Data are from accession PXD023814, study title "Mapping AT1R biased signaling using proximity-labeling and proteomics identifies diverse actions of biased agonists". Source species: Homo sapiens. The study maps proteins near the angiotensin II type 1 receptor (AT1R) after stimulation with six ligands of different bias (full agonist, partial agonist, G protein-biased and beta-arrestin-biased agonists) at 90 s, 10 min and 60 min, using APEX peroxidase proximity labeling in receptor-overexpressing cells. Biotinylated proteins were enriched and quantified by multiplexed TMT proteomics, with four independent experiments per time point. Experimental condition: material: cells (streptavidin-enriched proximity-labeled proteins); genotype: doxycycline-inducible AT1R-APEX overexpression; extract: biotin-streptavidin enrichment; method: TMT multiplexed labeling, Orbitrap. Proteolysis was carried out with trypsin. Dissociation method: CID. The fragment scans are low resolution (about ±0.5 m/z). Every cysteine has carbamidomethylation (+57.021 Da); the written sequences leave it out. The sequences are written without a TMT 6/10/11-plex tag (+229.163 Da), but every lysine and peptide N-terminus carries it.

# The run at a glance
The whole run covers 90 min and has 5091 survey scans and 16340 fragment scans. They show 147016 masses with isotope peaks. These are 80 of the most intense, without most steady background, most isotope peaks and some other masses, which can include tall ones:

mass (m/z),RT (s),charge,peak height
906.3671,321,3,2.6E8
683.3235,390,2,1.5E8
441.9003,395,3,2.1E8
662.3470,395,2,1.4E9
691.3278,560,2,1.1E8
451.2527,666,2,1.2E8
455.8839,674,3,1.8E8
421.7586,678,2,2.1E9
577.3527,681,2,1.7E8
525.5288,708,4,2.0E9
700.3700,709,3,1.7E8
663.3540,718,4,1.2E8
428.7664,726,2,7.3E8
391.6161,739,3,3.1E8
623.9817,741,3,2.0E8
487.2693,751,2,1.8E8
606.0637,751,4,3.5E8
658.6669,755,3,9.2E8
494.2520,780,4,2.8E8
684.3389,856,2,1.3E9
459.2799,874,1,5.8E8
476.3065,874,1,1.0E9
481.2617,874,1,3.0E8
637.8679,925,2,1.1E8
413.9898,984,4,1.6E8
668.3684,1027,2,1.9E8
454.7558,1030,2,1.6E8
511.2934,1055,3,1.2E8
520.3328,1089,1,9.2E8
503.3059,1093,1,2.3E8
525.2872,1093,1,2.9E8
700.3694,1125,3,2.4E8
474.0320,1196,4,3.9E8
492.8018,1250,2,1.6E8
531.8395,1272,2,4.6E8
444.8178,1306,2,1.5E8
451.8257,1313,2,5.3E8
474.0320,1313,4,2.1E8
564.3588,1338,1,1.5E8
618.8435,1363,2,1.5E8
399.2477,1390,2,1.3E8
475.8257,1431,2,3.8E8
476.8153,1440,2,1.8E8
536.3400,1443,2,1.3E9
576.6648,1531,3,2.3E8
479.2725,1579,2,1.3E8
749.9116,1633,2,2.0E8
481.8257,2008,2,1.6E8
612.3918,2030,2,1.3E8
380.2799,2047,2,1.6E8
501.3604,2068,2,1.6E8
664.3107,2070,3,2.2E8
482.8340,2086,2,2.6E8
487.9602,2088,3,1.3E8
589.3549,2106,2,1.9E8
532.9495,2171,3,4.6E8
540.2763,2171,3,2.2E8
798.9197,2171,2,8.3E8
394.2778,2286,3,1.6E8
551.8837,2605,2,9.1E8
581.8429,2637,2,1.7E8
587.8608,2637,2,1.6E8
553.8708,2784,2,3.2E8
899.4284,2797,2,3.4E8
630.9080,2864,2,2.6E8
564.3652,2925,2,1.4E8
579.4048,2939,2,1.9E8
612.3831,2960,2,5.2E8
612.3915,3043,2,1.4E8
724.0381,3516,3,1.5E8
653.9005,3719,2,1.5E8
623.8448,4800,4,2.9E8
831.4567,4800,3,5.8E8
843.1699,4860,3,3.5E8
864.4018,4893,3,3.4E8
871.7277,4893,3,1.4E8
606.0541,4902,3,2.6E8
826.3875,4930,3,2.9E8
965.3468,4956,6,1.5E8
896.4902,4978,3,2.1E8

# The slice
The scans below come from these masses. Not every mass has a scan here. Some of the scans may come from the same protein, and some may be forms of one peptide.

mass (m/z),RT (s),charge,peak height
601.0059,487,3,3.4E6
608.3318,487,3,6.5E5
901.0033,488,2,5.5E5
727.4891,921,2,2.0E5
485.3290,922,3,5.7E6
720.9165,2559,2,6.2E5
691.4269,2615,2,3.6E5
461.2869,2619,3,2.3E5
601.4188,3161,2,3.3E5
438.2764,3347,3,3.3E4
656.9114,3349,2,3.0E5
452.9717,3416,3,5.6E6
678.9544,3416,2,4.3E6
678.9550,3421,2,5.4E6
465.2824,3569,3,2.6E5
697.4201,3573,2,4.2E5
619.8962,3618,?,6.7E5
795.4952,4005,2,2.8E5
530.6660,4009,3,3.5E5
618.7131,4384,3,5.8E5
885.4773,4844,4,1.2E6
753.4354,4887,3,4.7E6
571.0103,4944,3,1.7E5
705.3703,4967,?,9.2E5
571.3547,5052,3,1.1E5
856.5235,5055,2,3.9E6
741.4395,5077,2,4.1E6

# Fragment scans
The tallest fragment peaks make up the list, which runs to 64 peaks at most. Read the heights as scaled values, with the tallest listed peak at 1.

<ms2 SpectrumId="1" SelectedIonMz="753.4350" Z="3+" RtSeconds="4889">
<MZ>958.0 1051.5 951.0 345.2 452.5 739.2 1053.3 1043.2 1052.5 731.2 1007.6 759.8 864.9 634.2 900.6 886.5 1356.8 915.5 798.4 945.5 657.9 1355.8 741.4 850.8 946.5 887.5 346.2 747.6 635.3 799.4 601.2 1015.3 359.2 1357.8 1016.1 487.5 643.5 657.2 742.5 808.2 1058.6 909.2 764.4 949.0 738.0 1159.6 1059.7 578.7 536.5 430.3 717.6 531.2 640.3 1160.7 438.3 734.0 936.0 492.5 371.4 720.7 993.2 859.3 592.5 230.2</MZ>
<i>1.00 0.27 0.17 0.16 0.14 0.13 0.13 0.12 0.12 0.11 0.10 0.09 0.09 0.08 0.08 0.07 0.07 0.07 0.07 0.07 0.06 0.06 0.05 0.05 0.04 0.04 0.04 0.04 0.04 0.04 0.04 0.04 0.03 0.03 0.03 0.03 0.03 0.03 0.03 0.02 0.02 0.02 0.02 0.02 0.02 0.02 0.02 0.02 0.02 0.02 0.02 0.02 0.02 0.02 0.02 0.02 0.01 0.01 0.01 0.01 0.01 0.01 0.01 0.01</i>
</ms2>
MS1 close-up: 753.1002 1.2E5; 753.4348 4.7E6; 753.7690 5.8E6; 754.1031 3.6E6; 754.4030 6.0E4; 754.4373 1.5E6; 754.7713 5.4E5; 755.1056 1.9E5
Likeliest peptide: EAGFLRPVTIFGPIADVAR
Confidence in the match: 0.99
Peak labels: 345.2 y3+, 741.4 y7+, 798.4 y8+, 945.5 y9+, 1058.6 y10+, 1159.6 y11+, 1355.8 y13+, 915.5 y17++, 951.0 y18++, 359.2 b1+, 634.2 b4+, 452.5 b6++, 731.2 b11++, 759.8 b12++, 808.2 b13++, 864.9 b14++, 958.0 b16++, 1007.6 b17++, 635.3 b4+ M+1, 742.5 y7+ M+1, 799.4 y8+ M+1, 946.5 y9+ M+1, 1059.7 y10+ M+1, 1160.7 y11+ M+1

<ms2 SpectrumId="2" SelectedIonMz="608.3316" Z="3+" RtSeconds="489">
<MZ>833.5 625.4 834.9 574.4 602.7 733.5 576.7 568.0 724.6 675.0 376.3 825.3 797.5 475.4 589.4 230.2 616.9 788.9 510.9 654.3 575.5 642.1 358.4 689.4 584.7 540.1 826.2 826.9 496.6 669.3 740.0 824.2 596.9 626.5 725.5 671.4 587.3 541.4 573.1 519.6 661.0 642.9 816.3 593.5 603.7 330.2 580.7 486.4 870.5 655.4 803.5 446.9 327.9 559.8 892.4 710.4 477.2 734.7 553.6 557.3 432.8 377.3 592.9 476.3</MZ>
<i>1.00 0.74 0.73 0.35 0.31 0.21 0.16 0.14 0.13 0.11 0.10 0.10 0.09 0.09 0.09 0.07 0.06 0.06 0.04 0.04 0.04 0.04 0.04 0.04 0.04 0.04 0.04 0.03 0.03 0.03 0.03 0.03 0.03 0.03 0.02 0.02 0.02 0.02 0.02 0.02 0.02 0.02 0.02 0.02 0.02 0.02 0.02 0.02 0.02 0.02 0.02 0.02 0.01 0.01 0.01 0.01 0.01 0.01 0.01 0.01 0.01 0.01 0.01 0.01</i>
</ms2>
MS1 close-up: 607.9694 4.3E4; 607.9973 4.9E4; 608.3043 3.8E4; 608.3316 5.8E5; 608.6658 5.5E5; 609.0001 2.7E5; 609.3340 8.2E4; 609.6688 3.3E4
Likeliest peptide: QQQQQQNDVVK, carrying a sodium ion in place of a proton (+21.982 Da) at an undetermined site
Confidence in the match: 0.90
Peak labels: 376.3 y1+, 475.4 y2+, 574.4 y3+, 541.4 y7++, 669.3 y9++, 733.5 y10++, 870.5 b5+, 625.4 b8++, 675.0 b9++, 724.6 b10++ or y10-H2O++, 602.7 precursor-H2O+++, 377.3 y1+ M+1, 476.3 y2+ M+1, 575.5 y3+ M+1

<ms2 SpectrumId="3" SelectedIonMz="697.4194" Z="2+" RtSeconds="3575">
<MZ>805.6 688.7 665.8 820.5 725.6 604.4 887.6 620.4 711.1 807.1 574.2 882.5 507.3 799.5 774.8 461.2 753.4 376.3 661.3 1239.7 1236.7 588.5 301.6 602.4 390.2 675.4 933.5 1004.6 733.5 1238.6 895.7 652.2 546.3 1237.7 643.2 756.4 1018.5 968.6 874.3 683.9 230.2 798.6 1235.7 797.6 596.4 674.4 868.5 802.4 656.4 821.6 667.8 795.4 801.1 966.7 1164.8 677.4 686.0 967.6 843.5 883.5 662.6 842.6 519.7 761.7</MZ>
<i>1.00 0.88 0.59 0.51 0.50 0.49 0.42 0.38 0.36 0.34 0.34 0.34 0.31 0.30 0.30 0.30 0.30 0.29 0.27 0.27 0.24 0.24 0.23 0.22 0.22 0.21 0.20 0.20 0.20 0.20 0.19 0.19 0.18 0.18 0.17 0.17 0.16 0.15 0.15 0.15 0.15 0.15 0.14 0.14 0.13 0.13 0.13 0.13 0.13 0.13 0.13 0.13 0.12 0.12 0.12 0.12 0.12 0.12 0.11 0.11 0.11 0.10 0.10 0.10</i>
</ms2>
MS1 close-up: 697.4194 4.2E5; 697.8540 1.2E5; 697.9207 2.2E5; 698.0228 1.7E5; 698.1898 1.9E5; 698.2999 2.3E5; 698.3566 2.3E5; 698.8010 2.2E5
Likeliest peptide: CAISILMK
Confidence in the match: 0.99
Peak labels: 376.3 y1+, 507.3 y2+, 620.4 y3+, 733.5 y4+, 820.5 y5+, 933.5 y6+, 1004.6 y7+, 390.2 b1+, 461.2 b2+, 574.2 b3+, 661.3 b4+, 887.6 b6+, 1018.5 b7+, 602.4 y3-H2O+, 756.4 b5-H2O+, 546.3 a3+, 688.7 precursor-H2O++, 821.6 y5+ M+1

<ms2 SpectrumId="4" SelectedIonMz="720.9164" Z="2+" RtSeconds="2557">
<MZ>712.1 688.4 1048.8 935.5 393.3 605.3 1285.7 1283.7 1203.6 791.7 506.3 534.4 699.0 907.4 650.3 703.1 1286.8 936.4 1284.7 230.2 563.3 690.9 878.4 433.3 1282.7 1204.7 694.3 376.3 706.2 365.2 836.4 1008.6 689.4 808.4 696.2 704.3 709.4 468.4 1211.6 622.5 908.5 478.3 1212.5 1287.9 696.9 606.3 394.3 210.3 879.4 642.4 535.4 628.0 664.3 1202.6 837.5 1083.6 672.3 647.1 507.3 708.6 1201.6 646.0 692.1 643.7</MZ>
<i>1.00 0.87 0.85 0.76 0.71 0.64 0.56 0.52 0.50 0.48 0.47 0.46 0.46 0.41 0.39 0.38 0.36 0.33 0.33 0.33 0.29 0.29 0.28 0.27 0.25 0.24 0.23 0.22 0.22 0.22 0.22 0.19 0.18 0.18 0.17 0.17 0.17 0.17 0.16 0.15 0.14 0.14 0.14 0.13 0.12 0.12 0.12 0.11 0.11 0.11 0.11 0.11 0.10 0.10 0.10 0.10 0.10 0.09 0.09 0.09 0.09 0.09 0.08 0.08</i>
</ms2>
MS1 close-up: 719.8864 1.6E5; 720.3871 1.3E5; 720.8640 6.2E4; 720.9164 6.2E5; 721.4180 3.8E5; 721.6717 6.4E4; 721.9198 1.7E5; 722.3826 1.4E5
Likeliest peptide: YLGSWATGK
Confidence in the match: 0.99
Peak labels: 376.3 y1+, 433.3 y2+, 534.4 y3+, 605.3 y4+, 878.4 y6+, 935.5 y7+, 468.4 y7++, 393.3 b1+, 506.3 b2+, 563.3 b3+, 650.3 b4+, 836.4 b5+, 907.4 b6+, 1008.6 b7+, 365.2 a1+, 478.3 a2+, 808.4 a5+, 712.1 precursor-H2O++, 394.3 b1+ M+1, 507.3 b2+ M+1, 606.3 y4+ M+1, 837.5 b5+ M+1, 879.4 y6+ M+1, 908.5 b6+ M+1, 936.4 y7+ M+1

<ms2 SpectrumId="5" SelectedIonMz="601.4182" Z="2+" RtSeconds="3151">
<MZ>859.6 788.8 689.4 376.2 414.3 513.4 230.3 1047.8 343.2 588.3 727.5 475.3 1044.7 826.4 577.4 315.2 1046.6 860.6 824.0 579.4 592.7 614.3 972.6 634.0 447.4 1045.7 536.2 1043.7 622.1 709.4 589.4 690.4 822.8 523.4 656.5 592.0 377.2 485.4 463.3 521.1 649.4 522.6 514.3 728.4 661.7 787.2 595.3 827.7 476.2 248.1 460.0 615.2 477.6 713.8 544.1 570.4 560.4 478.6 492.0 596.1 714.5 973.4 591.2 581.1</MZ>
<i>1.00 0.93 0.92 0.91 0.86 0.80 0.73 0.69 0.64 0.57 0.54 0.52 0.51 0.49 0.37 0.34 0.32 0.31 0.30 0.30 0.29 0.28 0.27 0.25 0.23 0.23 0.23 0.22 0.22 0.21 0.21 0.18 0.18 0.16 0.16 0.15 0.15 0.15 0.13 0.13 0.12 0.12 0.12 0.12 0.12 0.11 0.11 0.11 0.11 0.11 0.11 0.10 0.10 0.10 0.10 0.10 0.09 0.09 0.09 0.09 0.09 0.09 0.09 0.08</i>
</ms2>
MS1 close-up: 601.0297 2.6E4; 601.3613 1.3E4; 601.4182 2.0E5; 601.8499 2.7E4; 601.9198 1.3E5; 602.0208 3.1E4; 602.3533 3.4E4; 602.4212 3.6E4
Likeliest peptide: LAVTLVK
Confidence in the match: 0.99
Peak labels: 376.2 y1+, 475.3 y2+, 588.3 y3+, 689.4 y4+, 859.6 y6+, 343.2 b1+, 414.3 b2+, 513.4 b3+, 614.3 b4+, 727.5 b5+, 826.4 b6+, 570.4 y3-H2O+, 709.4 b5-H2O+, 315.2 a1+, 377.2 y1+ M+1, 476.2 y2+ M+1, 514.3 b3+ M+1, 589.4 y3+ M+1, 615.2 b4+ M+1, 690.4 y4+ M+1, 728.4 b5+ M+1, 860.6 y6+ M+1

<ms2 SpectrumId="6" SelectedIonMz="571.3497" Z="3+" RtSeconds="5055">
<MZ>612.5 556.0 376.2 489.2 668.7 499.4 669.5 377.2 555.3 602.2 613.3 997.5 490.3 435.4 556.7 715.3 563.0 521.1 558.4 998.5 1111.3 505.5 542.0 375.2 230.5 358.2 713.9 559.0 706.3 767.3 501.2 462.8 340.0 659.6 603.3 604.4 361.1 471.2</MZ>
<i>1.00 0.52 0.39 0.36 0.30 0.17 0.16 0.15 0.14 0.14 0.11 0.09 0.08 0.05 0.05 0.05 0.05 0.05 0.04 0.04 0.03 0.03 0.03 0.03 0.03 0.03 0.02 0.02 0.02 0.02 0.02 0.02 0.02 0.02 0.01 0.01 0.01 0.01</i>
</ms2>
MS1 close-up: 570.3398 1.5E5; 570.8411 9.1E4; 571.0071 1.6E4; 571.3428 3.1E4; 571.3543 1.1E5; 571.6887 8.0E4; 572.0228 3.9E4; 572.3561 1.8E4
Likeliest peptide: FDTIYQILLK
Confidence in the match: 0.99
Peak labels: 376.2 y1+, 489.2 y2+, 602.2 y3+, 715.3 y4+, 706.3 b4+, 435.4 b5++, 997.5 b6+, 499.4 b6++, 556.0 b7++, 612.5 b8++, 668.7 b9++ or y9++, 490.3 y2+ M+1, 603.3 y3+ M+1, 998.5 b6+ M+1

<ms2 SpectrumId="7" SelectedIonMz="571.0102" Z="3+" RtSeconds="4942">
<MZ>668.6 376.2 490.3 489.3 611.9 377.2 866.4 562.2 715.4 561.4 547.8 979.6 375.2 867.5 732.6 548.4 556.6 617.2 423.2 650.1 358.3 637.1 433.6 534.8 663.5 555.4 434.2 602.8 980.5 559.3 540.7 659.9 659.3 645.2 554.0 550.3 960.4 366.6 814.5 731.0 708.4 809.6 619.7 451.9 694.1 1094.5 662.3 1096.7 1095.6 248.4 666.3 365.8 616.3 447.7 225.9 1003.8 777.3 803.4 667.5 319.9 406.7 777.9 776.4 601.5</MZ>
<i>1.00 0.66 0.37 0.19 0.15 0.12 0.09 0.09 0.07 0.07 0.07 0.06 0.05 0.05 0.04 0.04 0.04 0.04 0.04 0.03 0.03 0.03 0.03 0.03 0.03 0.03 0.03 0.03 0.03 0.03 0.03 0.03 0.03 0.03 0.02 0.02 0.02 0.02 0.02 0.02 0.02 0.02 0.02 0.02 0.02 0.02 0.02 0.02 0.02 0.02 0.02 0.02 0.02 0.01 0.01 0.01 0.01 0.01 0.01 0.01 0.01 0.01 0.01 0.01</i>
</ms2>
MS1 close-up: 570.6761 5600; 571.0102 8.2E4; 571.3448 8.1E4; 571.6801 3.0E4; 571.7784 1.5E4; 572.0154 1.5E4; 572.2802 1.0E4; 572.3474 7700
Likeliest peptide: FALTFGLDQIK
Confidence in the match: 0.50
Also possible: FALTFGLDQLK, probability 0.50
Peak labels for the first candidate: 376.2 y1+, 489.3 y2+, 423.2 y5++, 561.4 b3+, 866.4 b6+, 979.6 b7+, 490.3 b7++, 547.8 b8++, 611.9 b9++, 668.6 b10++, 715.4 y4-NH3+, 602.8 b9-H2O++, 867.5 b6+ M+1, 980.5 b7+ M+1

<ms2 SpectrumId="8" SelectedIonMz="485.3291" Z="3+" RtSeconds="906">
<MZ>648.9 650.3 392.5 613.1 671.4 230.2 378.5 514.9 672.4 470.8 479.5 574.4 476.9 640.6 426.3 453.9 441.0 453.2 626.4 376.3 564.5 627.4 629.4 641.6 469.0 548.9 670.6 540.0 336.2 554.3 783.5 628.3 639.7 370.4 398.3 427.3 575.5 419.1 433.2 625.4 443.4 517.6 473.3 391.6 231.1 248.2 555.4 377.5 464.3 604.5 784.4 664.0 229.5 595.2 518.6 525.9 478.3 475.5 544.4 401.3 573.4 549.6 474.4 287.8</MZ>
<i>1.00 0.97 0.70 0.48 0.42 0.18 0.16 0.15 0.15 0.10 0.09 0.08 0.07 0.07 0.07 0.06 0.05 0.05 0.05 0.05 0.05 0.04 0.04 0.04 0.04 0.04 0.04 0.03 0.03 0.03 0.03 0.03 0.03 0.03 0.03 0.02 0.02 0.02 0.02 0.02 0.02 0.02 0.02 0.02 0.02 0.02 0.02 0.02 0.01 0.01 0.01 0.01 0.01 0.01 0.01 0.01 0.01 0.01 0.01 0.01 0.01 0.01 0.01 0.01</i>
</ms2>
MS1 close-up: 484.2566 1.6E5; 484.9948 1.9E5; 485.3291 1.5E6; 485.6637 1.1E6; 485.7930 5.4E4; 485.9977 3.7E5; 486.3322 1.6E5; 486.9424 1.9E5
Likeliest peptide: PVKPPTK
Confidence in the match: 0.99
Peak labels: 376.3 y1+, 574.4 y3+, 671.4 y4+, 336.2 y4++, 514.9 y5++, 564.5 y6++, 426.3 b2+, 783.5 b3+, 392.5 b3++, 441.0 b4++, 540.0 b6++, 398.3 a2+, 479.5 precursor-H2O+++, 377.5 y1+ M+1, 427.3 b2+ M+1, 575.5 y3+ M+1, 672.4 y4+ M+1, 784.4 b3+ M+1

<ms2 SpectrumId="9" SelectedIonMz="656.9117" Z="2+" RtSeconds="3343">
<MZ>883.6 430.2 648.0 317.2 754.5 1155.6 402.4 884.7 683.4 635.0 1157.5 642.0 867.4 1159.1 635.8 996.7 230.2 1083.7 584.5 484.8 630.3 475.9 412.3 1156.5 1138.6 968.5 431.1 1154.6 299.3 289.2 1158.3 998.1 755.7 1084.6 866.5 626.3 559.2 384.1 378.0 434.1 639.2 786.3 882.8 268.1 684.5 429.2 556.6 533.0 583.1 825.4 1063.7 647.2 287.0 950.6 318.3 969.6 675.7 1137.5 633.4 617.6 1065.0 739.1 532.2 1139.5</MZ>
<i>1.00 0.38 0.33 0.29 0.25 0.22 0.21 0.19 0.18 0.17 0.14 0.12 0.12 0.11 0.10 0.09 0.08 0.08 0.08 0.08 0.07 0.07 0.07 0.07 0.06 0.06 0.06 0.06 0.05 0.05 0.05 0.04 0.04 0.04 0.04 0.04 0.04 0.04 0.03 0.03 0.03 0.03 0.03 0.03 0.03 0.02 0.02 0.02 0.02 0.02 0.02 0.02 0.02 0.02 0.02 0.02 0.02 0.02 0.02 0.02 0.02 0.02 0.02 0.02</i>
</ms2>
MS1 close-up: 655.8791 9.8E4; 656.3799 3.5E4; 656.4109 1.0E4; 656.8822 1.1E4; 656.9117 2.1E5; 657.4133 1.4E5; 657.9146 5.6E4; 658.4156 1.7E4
Likeliest peptide: SLPGVALTLGR
Confidence in the match: 0.99
Peak labels: 559.2 y5+, 630.3 y6+, 883.6 y9+, 996.7 y10+, 317.2 b1+, 430.2 b2+, 584.5 b4+, 683.4 b5+, 754.5 b6+, 867.4 b7+, 968.5 b8+, 1138.6 b10+, 429.2 y4-NH3+, 866.5 y9-NH3+, 412.3 b2-H2O+, 950.6 b8-H2O+, 1063.7 b9-H2O+, 289.2 a1+, 402.4 a2+, 648.0 precursor-H2O++, 431.1 b2+ M+1, 684.5 b5+ M+1, 755.7 b6+ M+1, 884.7 y9+ M+1, 969.6 b8+ M+1, 1139.5 b10+ M+1

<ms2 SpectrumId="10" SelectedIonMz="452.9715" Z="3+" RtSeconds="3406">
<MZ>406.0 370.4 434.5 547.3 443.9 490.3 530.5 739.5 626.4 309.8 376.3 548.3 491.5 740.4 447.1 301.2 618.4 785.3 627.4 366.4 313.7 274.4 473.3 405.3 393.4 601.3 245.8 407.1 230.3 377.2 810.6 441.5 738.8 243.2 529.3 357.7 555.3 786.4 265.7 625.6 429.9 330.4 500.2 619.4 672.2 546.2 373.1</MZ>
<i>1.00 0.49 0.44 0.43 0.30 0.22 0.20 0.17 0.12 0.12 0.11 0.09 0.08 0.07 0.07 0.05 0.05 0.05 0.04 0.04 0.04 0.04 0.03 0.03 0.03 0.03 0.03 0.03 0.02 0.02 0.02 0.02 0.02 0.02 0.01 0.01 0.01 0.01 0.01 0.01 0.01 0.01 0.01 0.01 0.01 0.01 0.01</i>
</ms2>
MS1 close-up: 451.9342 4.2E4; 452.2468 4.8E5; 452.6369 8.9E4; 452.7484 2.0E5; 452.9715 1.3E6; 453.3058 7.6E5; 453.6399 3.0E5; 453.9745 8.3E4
Likeliest peptide: IVIALAGNK
Confidence in the match: 0.99
Peak labels: 376.3 y1+, 490.3 y2+, 245.8 y2++, 547.3 y3+, 274.4 y3++, 618.4 y4+, 309.8 y4++, 366.4 y5++, 626.4 b4+, 313.7 b4++, 739.5 b5+, 370.4 b5++, 810.6 b6+, 406.0 b6++, 434.5 b7++, 473.3 y2-NH3+, 601.3 y4-NH3+, 447.1 precursor-H2O+++, 377.2 y1+ M+1, 548.3 y3+ M+1, 619.4 y4+ M+1, 627.4 b4+ M+1, 740.4 b5+ M+1

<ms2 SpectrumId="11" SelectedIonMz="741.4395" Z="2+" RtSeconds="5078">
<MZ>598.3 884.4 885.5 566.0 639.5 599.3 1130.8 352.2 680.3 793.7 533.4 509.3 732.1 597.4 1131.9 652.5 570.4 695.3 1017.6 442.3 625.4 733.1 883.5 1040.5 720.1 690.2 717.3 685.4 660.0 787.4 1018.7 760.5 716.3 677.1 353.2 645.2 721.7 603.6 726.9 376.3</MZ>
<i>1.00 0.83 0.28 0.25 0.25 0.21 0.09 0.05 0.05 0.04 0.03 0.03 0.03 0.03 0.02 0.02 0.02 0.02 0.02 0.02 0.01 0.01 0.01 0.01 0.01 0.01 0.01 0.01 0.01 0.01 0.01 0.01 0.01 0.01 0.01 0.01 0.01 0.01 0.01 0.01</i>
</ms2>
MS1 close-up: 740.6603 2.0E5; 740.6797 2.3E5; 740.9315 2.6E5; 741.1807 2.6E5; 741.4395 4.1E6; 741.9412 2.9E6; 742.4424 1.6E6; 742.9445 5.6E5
Likeliest peptide: VLGVPPPQIFW
Confidence in the match: 0.99
Peak labels: 352.2 y2+, 884.4 y7+, 598.3 b4+, 1017.6 b8+, 1130.8 b9+, 353.2 y2+ M+1, 599.3 b4+ M+1, 885.5 y7+ M+1, 1018.7 b8+ M+1, 1131.9 b9+ M+1

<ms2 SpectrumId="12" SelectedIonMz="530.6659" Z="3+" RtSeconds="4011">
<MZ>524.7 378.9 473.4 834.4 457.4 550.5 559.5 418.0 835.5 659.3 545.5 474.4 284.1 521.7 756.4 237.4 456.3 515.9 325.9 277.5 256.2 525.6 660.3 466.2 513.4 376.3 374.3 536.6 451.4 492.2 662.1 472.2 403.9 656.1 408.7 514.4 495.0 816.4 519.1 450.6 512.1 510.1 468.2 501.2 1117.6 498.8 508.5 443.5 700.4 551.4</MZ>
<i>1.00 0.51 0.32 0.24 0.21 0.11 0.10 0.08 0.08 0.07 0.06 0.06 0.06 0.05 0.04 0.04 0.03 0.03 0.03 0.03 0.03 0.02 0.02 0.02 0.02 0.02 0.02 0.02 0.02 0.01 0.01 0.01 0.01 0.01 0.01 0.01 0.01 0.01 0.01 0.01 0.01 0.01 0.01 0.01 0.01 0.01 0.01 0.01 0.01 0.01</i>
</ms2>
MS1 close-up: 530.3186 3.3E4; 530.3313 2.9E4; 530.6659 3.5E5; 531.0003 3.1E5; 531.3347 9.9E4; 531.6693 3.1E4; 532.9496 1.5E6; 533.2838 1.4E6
Likeliest peptide: ILPPPSPWPK
Confidence in the match: 0.99
Peak labels: 473.4 y2+, 237.4 y2++, 659.3 y3+, 756.4 y4+, 378.9 y4++, 834.4 b6+, 418.0 b6++, 466.2 b7++, 559.5 b8++, 457.4 b7-H2O++, 550.5 b8-H2O++, 524.7 precursor-H2O+++, 474.4 y2+ M+1, 660.3 y3+ M+1, 835.5 b6+ M+1

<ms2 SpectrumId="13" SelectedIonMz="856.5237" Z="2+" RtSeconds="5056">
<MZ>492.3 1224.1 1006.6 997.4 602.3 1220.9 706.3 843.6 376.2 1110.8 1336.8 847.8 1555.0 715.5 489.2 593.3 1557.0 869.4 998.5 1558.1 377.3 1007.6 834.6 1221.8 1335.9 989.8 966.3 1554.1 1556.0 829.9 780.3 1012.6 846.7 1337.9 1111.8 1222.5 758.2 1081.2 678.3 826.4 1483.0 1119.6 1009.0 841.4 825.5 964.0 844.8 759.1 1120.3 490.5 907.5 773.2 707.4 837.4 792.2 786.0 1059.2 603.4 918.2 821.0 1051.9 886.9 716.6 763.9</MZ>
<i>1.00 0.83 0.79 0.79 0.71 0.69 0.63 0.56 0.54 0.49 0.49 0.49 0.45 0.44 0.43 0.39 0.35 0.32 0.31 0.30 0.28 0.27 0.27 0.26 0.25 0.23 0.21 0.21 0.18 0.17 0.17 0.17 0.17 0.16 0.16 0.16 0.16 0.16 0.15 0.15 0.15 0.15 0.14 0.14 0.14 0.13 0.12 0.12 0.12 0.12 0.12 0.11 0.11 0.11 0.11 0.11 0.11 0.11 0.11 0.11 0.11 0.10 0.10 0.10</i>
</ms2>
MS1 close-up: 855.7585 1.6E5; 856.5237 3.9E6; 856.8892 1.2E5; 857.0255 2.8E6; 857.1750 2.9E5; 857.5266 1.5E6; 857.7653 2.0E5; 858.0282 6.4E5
Same neutral mass as scan 6, in a different charge state and at about the same time. Recurring here: that scan's b4+, b6+, y1+, y2+, y3+ and y4+.
Likeliest peptide: FDTIYQILLK
Confidence in the match: 0.99
Peak labels: 376.2 y1+, 489.2 y2+, 602.3 y3+, 715.5 y4+, 843.6 y5+, 1006.6 y6+, 1119.6 y7+, 1220.9 y8+, 1335.9 y9+, 492.3 b2+, 593.3 b3+, 706.3 b4+, 869.4 b5+, 997.4 b6+, 1110.8 b7+, 1336.8 b9+, 678.3 a4+, 847.8 precursor-H2O++, 603.4 y3+ M+1, 707.4 b4+ M+1, 716.6 y4+ M+1, 998.5 b6+ M+1, 1007.6 y6+ M+1, 1111.8 b7+ M+1, 1221.8 y8+ M+1, 1337.9 b9+ M+1

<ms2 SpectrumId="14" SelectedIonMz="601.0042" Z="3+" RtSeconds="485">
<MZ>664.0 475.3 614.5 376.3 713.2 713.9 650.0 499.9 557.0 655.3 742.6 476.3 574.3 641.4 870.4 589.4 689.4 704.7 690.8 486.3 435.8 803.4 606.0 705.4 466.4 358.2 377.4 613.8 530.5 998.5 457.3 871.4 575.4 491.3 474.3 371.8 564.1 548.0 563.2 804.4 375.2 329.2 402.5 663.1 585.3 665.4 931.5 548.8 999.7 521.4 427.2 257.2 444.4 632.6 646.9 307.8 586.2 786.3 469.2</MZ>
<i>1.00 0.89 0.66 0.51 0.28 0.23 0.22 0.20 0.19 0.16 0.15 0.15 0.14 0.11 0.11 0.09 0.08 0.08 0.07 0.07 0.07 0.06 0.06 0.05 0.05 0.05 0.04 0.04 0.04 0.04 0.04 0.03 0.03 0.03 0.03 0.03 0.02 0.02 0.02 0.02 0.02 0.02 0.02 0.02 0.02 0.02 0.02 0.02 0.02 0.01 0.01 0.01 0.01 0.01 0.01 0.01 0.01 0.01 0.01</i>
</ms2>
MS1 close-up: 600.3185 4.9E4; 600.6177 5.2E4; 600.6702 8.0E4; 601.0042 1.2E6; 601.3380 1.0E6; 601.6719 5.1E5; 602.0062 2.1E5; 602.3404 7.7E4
Compared with scan 2, this peptide measures about 21.98 Da lighter. Recurring here: that scan's b5+, y1+, y2+ and y3+. Shifted by that mass, divided by the ion's charge: that scan's b9++ to 664.0, y7++ to 530.5.
Likeliest peptide: QQQQQQNDVVK
Confidence in the match: 0.99
Peak labels: 376.3 y1+, 475.3 y2+, 574.3 y3+, 689.4 y4+, 803.4 y5+, 466.4 y6++, 530.5 y7++, 486.3 b2+, 742.6 b4+, 870.4 b5+, 435.8 b5++, 998.5 b6+, 499.9 b6++, 557.0 b7++, 664.0 b9++, 614.5 b8++ or b3+, 655.3 b9-H2O++ or b9-NH3++, 377.4 y1+ M+1, 476.3 y2+ M+1, 575.4 y3+ M+1, 804.4 y5+ M+1, 871.4 b5+ M+1, 999.7 b6+ M+1

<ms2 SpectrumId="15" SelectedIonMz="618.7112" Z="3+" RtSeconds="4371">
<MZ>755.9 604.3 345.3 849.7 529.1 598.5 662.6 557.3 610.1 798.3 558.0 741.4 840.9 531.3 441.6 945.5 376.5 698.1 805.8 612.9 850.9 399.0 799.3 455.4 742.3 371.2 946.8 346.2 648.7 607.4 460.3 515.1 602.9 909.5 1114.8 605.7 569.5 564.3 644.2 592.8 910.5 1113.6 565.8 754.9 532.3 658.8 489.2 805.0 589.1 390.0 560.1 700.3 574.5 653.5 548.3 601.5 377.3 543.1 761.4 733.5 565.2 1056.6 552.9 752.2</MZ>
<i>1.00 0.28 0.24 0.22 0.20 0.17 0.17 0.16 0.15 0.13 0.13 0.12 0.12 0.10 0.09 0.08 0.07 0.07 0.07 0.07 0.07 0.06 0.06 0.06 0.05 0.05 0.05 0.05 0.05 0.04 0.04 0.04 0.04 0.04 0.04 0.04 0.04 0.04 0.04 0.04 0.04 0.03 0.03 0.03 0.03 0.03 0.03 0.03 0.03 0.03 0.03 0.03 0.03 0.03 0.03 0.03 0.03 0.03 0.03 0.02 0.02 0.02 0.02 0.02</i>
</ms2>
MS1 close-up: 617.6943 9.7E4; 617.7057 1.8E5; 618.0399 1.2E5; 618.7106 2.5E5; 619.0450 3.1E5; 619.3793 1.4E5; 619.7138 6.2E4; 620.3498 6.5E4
Relative to scan 1, the neutral mass is about 404.17 Da lighter. Shared peaks include that scan's y3+, y7+, y8+ and y9+. Shifted by that mass, divided by the ion's charge: that scan's b11++ to 529.1 (b7++ here), b12++ to 557.3 (b8++ here), b14++ to 662.6 (b10++ here), b16++ to 755.9 (b12++ here), b17++ to 805.0 (b13++ here).
Likeliest peptide: LRPVTIFGPIADVAR
Confidence in the match: 0.99
Peak labels: 345.3 y3+, 460.3 y4+, 531.3 y5+, 741.4 y7+, 371.2 y7++, 798.3 y8+, 945.5 y9+, 909.5 b6+, 1056.6 b7+, 529.1 b7++, 1113.6 b8+, 557.3 b8++, 662.6 b10++, 698.1 b11++, 755.9 b12++, 805.0 b13++, 840.9 b14++, 532.3 y5+ M+1, 742.3 y7+ M+1, 799.3 y8+ M+1

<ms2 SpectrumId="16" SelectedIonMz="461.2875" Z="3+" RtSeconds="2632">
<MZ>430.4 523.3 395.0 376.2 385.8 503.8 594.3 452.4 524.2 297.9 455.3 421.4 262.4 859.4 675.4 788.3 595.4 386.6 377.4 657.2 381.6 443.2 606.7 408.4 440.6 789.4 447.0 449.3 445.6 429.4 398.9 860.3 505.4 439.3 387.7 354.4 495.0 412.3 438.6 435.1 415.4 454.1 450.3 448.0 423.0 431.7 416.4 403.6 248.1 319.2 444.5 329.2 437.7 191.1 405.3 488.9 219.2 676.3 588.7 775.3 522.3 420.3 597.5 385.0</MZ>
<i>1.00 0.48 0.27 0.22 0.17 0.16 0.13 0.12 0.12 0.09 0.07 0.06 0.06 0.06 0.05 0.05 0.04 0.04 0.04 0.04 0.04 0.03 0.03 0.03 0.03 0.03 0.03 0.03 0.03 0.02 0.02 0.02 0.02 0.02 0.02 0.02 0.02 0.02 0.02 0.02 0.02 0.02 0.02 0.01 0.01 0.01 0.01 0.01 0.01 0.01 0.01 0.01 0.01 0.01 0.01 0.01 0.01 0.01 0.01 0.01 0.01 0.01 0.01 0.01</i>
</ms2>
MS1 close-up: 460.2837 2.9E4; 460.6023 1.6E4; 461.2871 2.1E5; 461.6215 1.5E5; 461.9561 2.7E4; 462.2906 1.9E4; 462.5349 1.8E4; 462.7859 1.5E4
Likeliest peptide: ISGTSIAFK
Confidence in the match: 0.99
Peak labels: 376.2 y1+, 523.3 y2+, 594.3 y3+, 297.9 y3++, 675.4 b5+, 788.3 b6+, 395.0 b6++, 859.4 b7+, 503.8 b8++, 505.4 y2-H2O+, 385.8 b6-H2O++, 421.4 b7-H2O++, 430.4 b7++ or b2+, 455.3 precursor-H2O+++, 377.4 y1+ M+1, 524.2 y2+ M+1, 595.4 y3+ M+1, 676.3 b5+ M+1, 789.4 b6+ M+1, 860.3 b7+ M+1

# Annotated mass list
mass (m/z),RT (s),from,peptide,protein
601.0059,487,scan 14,QQQQQQNDVVK,RAB35
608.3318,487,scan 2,QQQQQQNDVVK + a sodium ion in place of a proton (+21.982 Da) (site open),RAB35
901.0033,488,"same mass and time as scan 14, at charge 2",QQQQQQNDVVK,RAB35
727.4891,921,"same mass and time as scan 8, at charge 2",PVKPPTK,CAST
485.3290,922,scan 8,PVKPPTK,CAST
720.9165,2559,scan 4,YLGSWATGK,GGA2
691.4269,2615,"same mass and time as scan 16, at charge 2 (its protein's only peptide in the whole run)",ISGTSIAFK,MARK3 (or a close relative) (rests on one peptide)
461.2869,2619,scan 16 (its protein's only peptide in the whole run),ISGTSIAFK,MARK3 (or a close relative) (rests on one peptide)
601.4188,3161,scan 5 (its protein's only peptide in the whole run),LAVTLVK,CTNS (rests on one peptide)
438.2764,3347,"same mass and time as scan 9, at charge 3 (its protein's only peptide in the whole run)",SLPGVALTLGR,PPP4R1 (rests on one peptide)
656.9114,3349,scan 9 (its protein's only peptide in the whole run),SLPGVALTLGR,PPP4R1 (rests on one peptide)
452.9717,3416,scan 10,IVIALAGNK,RAB5C (or a close relative)
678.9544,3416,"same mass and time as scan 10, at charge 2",IVIALAGNK,RAB5C (or a close relative)
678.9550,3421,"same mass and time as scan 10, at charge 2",IVIALAGNK,RAB5C (or a close relative)
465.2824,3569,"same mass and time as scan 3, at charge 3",CAISILMK,LDHA
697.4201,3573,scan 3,CAISILMK,LDHA
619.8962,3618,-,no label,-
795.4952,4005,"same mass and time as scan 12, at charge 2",ILPPPSPWPK,GGA2
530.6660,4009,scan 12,ILPPPSPWPK,GGA2
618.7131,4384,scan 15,LRPVTIFGPIADVAR,TJP1
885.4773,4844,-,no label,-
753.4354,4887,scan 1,EAGFLRPVTIFGPIADVAR,TJP1
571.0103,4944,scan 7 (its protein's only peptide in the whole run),FALTFGLDQIK (I or L uncertain),STAG1 (or a close relative) (rests on one peptide)
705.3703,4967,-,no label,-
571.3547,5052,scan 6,FDTIYQILLK,TRIM25
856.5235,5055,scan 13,FDTIYQILLK,TRIM25
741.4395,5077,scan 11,VLGVPPPQIFW,PALLD

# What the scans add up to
- Scans 1 and 15: 2 peptides of Tight junction protein 1 (TJP1, Q07157). These scans cover residues 640-658 of its 1748 residues.
- Scans 4 and 12: 2 peptides of ADP-ribosylation factor-binding protein GGA2 (GGA2, Q9UJY4). These scans cover residues 118-126 and 172-181 of its 613 residues.